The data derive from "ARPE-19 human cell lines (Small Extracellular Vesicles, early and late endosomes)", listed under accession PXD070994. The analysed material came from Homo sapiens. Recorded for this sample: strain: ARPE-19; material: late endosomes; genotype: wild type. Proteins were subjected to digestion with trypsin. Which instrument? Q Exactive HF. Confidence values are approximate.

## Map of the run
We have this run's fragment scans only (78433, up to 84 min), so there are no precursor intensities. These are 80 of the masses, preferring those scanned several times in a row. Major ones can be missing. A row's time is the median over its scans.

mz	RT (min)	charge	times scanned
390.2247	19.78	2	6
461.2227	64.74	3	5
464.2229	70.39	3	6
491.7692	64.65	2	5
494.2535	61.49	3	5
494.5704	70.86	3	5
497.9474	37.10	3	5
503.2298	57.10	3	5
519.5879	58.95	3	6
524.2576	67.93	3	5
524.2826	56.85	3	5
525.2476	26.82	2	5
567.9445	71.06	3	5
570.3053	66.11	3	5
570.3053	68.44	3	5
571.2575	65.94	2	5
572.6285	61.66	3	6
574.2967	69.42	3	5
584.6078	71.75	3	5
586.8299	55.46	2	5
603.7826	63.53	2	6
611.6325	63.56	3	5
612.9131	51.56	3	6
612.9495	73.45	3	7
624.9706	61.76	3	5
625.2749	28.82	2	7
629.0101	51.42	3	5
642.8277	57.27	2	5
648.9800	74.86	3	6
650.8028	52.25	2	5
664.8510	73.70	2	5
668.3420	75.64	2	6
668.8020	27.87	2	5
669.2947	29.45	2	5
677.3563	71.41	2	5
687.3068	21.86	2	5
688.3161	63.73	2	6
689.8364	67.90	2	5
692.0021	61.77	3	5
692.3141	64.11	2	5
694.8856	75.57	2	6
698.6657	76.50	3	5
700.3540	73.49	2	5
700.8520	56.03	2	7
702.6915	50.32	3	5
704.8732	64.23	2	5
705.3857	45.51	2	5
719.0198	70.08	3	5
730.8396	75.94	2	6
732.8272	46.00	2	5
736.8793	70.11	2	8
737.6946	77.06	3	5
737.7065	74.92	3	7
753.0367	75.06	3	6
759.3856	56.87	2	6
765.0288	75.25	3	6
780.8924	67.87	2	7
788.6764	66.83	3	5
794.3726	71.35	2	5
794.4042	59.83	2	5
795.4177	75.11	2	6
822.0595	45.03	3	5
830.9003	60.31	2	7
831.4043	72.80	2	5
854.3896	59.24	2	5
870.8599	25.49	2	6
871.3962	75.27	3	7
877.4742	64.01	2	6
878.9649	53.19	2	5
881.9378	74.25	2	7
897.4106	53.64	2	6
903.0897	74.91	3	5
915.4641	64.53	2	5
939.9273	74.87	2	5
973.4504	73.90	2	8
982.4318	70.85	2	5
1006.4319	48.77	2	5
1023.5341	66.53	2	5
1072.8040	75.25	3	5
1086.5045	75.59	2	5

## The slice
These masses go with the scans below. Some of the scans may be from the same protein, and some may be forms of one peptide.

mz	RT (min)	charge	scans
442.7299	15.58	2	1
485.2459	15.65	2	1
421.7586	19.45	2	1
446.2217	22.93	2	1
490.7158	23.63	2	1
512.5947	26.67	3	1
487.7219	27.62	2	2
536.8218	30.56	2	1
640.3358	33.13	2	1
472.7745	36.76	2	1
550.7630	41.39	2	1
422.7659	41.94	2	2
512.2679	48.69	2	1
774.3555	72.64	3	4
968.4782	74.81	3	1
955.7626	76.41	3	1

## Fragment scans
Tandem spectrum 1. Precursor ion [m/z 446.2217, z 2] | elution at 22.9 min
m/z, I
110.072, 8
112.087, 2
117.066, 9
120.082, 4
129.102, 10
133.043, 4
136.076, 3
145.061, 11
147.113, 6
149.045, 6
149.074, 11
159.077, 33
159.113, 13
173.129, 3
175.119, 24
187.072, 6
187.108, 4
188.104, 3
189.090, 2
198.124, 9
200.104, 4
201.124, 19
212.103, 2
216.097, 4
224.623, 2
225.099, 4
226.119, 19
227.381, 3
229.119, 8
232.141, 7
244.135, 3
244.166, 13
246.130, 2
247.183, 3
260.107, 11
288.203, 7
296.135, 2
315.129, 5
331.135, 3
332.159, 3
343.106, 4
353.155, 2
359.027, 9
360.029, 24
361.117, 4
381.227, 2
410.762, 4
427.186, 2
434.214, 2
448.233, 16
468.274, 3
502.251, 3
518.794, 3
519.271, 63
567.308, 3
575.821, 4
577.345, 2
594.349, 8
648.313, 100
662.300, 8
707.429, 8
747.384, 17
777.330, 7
Matched peaks:
648.313	y5
519.271	y4
175.119	y1
226.119	b3-H2O
201.124	VE-CO internal
747.384	y6
448.233	y3
159.113	SV-CO internal
145.061	b2
117.066	a2
229.119	VE internal
288.203	y2
133.043	Imm-C(cam)
343.106	EAC[Carbamidomethyl]-H2O internal
187.108	SV internal
361.117	EAC[Carbamidomethyl] internal
112.087	Imm-R-NH3
Sequences that fit:
1. GSVEAC[Carbamidomethyl]IR (99%)

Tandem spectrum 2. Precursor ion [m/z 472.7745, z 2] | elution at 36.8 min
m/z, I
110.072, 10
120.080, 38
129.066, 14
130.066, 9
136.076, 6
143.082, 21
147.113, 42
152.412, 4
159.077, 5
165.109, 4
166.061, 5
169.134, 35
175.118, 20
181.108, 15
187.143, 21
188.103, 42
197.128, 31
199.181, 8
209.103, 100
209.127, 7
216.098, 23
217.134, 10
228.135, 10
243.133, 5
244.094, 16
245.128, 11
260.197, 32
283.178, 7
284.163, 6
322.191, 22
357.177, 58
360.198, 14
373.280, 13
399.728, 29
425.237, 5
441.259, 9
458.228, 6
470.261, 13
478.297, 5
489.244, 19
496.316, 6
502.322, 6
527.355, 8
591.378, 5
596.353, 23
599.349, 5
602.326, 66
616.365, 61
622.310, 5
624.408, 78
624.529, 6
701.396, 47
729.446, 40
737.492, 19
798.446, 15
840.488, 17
Matched peaks:
616.365	y5
357.177	INE internal
147.113	y1
188.103	a2
729.446	y6
260.197	y2
216.098	b2
798.446	b7
470.261	INEI internal
373.280	y3
502.322	y4
Sequences that fit:
1. NTINEIIK (99%)

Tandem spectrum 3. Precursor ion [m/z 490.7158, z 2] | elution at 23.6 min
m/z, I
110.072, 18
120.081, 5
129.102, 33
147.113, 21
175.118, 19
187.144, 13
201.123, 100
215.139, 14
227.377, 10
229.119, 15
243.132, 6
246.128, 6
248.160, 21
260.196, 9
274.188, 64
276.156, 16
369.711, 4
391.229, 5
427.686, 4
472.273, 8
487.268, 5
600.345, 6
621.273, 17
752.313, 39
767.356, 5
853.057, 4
Matched peaks:
201.123	a2
752.313	y6
129.102	y1-H2O
147.113	y1
621.273	y5
276.156	y2
229.119	b2
Sequences that fit:
1. DLMESEEK (95%)

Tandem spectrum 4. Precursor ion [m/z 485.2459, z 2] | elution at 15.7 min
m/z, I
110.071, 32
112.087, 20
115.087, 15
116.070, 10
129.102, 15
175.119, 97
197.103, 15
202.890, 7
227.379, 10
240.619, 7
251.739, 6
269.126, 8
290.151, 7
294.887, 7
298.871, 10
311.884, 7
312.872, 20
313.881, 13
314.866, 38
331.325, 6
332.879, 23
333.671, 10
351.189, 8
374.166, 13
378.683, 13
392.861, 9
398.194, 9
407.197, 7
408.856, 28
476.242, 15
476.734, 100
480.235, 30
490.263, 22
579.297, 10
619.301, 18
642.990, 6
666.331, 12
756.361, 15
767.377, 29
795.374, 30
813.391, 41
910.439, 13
Matched peaks:
476.734	parent-NH3++
175.119	y1
813.391	y7
110.071	Imm-H
480.235	b4
795.374	b7
767.377	a7
490.263	y4
112.087	Imm-R-NH3
619.301	y5
756.361	y6
197.103	b2-NH3
476.242	parent-H2O++
374.166	y3-NH3
378.683	y6++
666.331	b6
579.297	b5
333.671	b6++
398.194	b7++
351.189	b3
407.197	y7++
240.619	b4++
290.151	b5++
Sequences that fit:
1. RGHEVSER (99%)

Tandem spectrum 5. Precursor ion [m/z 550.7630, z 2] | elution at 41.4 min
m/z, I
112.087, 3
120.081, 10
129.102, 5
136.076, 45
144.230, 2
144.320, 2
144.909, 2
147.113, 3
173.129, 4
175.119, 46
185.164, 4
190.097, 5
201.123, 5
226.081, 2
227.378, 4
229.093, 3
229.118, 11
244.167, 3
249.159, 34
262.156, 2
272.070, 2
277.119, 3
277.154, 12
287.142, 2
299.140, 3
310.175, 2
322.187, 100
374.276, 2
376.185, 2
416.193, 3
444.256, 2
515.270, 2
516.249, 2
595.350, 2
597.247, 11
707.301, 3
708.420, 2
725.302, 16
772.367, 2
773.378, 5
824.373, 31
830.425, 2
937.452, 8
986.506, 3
Matched peaks:
175.119	y1
136.076	Imm-Y
249.159	a2
824.373	y6
725.302	y5
277.154	b2
597.247	y4
120.081	Imm-F
937.452	y7
112.087	Imm-R-NH3
Sequences that fit:
1. YLVQC[Carbamidomethyl]FDR (99%)

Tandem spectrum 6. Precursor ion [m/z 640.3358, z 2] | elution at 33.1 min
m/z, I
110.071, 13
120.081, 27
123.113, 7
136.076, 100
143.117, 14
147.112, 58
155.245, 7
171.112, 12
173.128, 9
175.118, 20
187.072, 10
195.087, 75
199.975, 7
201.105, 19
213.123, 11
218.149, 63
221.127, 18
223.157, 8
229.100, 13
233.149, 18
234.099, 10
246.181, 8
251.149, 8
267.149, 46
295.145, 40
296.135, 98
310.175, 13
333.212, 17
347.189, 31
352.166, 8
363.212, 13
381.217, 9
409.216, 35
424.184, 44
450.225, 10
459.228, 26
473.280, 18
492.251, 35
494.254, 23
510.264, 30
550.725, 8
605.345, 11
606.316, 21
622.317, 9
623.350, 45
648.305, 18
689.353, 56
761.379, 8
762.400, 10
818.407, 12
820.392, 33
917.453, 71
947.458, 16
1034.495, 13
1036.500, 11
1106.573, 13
Matched peaks:
147.112	y1
510.264	y9-NH3++
120.081	Imm-F
648.305	b5
333.212	y3
947.458	b8
1034.495	b9
818.407	b7
761.379	b6
246.181	y2
Sequences that fit:
1. RSEFQLGESVK (90%)

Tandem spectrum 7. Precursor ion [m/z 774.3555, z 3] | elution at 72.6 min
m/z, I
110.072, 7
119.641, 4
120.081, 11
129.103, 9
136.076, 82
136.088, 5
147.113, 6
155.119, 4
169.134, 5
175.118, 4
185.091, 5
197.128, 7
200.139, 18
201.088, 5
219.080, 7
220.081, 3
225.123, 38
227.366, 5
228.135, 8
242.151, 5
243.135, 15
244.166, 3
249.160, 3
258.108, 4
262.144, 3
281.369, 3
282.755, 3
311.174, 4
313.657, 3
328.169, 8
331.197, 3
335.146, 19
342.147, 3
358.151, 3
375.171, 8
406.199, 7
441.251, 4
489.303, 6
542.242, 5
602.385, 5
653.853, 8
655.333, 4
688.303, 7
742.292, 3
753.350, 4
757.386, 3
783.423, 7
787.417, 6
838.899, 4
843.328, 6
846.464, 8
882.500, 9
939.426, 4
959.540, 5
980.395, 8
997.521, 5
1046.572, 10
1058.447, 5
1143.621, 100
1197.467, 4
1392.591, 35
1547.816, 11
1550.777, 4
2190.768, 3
Matched peaks:
136.076	Imm-Y
1392.591	y11
335.146	y2
200.139	a2
980.395	y7
375.171	b3
228.135	b2
110.072	Imm-H
843.328	y6
242.151	ALG internal
175.118	y1
311.174	b3-CH4SO
753.350	y12++
742.292	y5
Sequences that fit:
1. NLM[Oxidation]AEALGIPVTDHTYEDC[Carbamidomethyl]R (90%)

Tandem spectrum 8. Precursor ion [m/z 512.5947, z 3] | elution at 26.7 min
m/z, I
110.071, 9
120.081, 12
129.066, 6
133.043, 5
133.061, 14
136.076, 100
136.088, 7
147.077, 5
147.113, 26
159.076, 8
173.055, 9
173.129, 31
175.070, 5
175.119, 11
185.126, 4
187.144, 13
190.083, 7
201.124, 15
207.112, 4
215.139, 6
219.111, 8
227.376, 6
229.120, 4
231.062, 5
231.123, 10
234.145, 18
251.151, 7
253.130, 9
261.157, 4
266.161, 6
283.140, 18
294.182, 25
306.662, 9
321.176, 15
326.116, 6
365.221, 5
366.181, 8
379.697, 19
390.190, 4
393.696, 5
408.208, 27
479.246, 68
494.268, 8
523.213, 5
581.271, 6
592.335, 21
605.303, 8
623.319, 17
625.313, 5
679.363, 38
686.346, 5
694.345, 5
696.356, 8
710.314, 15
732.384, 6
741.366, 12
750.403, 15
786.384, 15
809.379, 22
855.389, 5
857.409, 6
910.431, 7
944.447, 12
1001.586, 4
Matched peaks:
136.076	Imm-Y
479.246	y5
679.363	y7
173.129	SI-CO internal
408.208	y4
147.113	y1
592.335	y6
234.145	y2
623.319	b5
321.176	y3
750.403	y8
786.384	b6
201.124	SI internal
944.447	b8
231.123	y5-H2O++
110.071	Imm-H
159.076	AS internal
605.303	b5-H2O
494.268	b4
251.151	HL internal
266.161	b2
857.409	b7
732.384	y8-H2O
175.070	SS internal
147.077	SS-CO internal
393.696	b6++
229.120	LD internal
Sequences that fit:
1. KHLDEYASIASSSK (99%)

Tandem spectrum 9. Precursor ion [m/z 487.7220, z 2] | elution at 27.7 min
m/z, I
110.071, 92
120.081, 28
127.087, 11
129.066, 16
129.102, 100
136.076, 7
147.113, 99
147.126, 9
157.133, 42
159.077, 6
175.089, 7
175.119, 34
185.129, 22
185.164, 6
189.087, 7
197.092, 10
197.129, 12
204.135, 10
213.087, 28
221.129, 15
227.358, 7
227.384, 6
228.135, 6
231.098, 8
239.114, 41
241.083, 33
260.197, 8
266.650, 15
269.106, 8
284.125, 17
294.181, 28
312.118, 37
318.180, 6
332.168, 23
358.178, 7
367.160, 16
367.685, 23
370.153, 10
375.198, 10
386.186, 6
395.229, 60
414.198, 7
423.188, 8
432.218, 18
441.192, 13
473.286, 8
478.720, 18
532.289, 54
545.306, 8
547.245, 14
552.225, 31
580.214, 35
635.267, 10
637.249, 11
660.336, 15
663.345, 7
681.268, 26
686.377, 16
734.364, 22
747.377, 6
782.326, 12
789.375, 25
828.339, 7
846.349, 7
Matched peaks:
129.102	y1-H2O
147.113	y1
110.071	Imm-H
395.229	y3
532.289	y4
239.114	HT internal
312.118	b3
580.214	b5
241.083	b2
552.225	a5
120.081	Imm-F
213.087	a2
294.181	y2
681.268	b6
332.168	y5++
367.685	y6++
734.364	y6
478.720	parent-H2O++
284.125	a3
266.650	y4++
441.192	AMHT internal
370.153	MHT internal
269.106	MH internal
828.339	b7
Sequences that fit:
1. [Gln->pyro-Glu]-QEAMHTFK (99%)

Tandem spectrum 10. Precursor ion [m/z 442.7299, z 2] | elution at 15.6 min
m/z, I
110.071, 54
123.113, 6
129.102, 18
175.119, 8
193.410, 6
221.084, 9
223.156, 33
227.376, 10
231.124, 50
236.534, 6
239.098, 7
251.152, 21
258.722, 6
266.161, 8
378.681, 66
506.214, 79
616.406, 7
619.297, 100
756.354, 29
Matched peaks:
619.297	y5
506.214	y4
378.681	y6++
110.071	Imm-H
223.156	HI-CO internal
756.354	y6
251.152	HI internal
266.161	b2
175.119	y1
Sequences that fit:
1. KHIGNC[Carbamidomethyl]R (99%)

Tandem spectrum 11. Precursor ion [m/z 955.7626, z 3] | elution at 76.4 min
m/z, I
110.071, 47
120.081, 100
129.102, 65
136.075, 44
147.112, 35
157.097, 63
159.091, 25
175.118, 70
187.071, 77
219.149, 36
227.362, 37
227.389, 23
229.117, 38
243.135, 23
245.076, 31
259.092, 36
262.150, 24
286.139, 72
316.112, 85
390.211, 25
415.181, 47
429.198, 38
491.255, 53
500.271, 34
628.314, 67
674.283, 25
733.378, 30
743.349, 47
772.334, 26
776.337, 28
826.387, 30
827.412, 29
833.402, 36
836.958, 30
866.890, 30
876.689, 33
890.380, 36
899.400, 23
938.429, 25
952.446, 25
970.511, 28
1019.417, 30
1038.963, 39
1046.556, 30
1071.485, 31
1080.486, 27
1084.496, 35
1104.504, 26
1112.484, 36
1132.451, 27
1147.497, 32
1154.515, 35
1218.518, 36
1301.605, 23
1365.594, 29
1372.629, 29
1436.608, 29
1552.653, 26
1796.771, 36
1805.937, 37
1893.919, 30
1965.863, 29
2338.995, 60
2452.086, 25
Matched peaks:
120.081	Imm-F
316.112	GEE internal
187.071	GE internal
286.139	b3
175.118	y1
628.314	y5
129.102	a2
157.097	b2
491.255	y4
110.071	Imm-H
415.181	b4
743.349	y6
1038.963	y18-NH3++
229.117	LD internal
429.198	GEEL internal
890.380	y7
259.092	EE internal
1218.518	y10
1154.515	y10-CH4SO
1147.497	y9
245.076	DE internal
1019.417	y8
1365.594	y11
1436.608	y12
1372.629	y12-CH4SO
1965.863	y17
776.337	y13++
772.334	b7
390.211	y3
674.283	y11-H2O++
262.150	y2
243.135	EL internal
Sequences that fit:
1. VGEELDEQGIMLDAFAQEM[Oxidation]DHTQSR (99%)

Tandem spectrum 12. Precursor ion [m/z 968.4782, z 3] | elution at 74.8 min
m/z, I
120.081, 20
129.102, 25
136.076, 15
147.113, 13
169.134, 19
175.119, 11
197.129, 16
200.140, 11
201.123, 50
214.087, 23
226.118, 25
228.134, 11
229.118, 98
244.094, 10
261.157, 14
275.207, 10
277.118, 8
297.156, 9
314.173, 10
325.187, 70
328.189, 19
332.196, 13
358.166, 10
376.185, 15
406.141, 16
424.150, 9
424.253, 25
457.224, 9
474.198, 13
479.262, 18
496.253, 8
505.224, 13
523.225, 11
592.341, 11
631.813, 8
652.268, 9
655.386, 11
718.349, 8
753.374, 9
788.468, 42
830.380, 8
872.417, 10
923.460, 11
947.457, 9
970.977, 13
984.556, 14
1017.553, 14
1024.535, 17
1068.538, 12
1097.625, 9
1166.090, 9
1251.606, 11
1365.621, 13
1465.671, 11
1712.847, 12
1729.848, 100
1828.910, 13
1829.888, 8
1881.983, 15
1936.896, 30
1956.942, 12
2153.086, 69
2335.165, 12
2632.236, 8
Matched peaks:
1729.848	y15
229.118	b2
325.187	PVQ internal
2153.086	y19
201.123	a2
788.468	y7
424.253	PVQV internal
129.102	y1-H2O
120.081	Imm-F
169.134	PV-CO internal
328.189	b3
479.262	y4
197.129	PV internal
376.185	VEF internal
261.157	y2
1017.553	y9
332.196	y3
1828.910	y16
147.113	y1
1956.942	y17
1068.538	y19-NH3++
592.341	y5
228.134	VQ internal
523.225	VEFM[Oxidation] internal
200.140	VQ-CO internal
947.457	b8
457.224	b4
277.118	EF internal
830.380	b7-H2O
Sequences that fit:
1. VEVEFM[Oxidation]PVQVPNDEEKNDPVLFANK (99%)

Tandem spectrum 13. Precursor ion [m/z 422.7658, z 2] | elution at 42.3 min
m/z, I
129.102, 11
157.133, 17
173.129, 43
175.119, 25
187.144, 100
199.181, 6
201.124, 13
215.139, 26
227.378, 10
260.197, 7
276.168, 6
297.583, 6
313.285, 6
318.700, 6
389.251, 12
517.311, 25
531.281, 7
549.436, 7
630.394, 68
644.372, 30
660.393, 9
Matched peaks:
187.144	a2
630.394	y5
215.139	b2
175.119	y1
517.311	y4
389.251	y3
276.168	y2
Sequences that fit:
1. TLLQLTR (99%)

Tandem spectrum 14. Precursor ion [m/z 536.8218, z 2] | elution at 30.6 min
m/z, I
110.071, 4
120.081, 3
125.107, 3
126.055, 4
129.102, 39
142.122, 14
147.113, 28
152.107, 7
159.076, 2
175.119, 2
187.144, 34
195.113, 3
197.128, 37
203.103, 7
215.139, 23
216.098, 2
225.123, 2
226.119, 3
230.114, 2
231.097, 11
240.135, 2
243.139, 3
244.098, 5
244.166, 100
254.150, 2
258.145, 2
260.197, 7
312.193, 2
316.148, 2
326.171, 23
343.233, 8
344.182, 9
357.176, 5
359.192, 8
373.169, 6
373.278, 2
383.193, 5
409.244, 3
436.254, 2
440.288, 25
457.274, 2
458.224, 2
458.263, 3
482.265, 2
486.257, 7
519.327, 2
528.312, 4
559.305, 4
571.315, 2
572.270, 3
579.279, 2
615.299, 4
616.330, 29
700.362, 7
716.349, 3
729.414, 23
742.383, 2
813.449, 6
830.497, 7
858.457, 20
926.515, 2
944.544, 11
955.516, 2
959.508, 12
Against scan 2, this peptide measures about 128.09 Da heavier. Shared peaks include scan 2's y1, y2 and y3.
Matched peaks:
129.102	y1-H2O
147.113	y1
944.544	y8
260.197	y2
830.497	y7
700.362	b6
813.449	b7
528.312	parent-NH3++
226.119	b2-NH3
926.515	b8
457.274	b4
571.315	b5
373.278	y3
Sequences that fit:
1. KNTINEIIK (90%)
Likely interfering peptide: LTELGTVDPK [z=2] - b2 215.139, y2 244.166, b3 344.182, y3 359.192, y4 458.263, y5 559.305, y6 616.330, y7 729.414, y8 858.457, y9 959.508

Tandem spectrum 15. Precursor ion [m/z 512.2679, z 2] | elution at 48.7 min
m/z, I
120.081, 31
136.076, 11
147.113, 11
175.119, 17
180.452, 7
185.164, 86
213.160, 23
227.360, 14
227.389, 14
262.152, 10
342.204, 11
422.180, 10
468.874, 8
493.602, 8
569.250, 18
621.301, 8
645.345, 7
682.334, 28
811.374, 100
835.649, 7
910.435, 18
Matched peaks:
811.374	y6
185.164	a2
120.081	Imm-F
682.334	y5
213.160	b2
569.250	y4
910.435	y7
175.119	y1
342.204	b3
262.152	y2
422.180	y3
Sequences that fit:
1. LVELFC[Carbamidomethyl]SR (99%)

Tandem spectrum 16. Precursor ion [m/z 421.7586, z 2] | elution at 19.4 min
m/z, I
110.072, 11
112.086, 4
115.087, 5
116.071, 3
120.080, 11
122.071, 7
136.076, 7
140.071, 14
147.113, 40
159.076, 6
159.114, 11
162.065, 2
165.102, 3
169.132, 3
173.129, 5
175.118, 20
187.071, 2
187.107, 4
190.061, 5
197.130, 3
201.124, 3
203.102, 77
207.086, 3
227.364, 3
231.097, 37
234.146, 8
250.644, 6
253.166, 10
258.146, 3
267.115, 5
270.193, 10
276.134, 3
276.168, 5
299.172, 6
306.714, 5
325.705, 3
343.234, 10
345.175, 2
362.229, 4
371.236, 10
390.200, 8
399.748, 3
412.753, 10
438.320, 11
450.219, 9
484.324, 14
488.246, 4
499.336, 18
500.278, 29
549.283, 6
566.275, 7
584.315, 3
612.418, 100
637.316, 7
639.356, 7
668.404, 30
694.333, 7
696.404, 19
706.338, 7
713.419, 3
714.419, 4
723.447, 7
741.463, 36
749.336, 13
Matched peaks:
612.418	y5
203.102	a2
147.113	y1
231.097	b2
741.463	y6
668.404	a6
500.278	b4
696.404	b6
499.336	y4
412.753	parent-H2O++
371.236	y6++
270.193	LR internal
343.234	y3
723.447	y6-H2O
250.644	b4++
299.172	b5++
306.714	y5++
362.229	y6-H2O++
112.086	Imm-R-NH3
169.132	PV-CO internal
197.130	PV internal
Sequences that fit:
1. TELRPVK (99%)

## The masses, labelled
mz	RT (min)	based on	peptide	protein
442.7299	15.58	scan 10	KHIGNC[Carbamidomethyl]R	HINT3
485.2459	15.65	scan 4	RGHEVSER	ITPR3
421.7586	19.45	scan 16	TELRPVK	ITPR3
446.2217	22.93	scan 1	GSVEAC[Carbamidomethyl]IR	ITPR3
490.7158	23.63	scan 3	DLMESEEK	ITPR3
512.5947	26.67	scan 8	KHLDEYASIASSSK	LPCAT2
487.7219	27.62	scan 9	[Gln->pyro-Glu]-QEAMHTFK	ITPR3
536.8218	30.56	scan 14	KNTINEIIK	LPCAT2
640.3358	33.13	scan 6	RSEFQLGESVK	GNA12
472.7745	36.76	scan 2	NTINEIIK	LPCAT2
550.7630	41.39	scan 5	YLVQC[Carbamidomethyl]FDR	GNA12
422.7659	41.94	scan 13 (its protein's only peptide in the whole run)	TLLQLTR	ST6GALNAC4 (rests on one peptide)
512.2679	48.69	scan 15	LVELFC[Carbamidomethyl]SR	BCL2L12
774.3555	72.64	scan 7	NLM[Oxidation]AEALGIPVTDHTYEDC[Carbamidomethyl]R	LPCAT2
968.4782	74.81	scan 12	VEVEFM[Oxidation]PVQVPNDEEKNDPVLFANK	LPCAT2
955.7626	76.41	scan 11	VGEELDEQGIMLDAFAQEM[Oxidation]DHTQSR	STX10

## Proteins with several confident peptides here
- Scans 1, 3, 4, 9 and 16: 5 peptides of Inositol 1,4,5-trisphosphate-gated calcium channel ITPR3 (ITPR3, Q14573). These scans cover residues 668-674, 1086-1093, 1520-1527, 1653-1660 and 1850-1857 of its 2671 residues.
- Scans 2, 7, 8, 12 and 14: 5 peptides of Lysophosphatidylcholine acyltransferase 2 (LPCAT2, Q7L5N7). These scans cover residues 196-204, 281-305, 308-327 and 362-375 of its 544 residues.
- Scans 5 and 6: 2 peptides of Guanine nucleotide-binding protein subunit alpha-12 (GNA12, Q03113). These scans cover residues 170-180 and 330-337 of its 381 residues.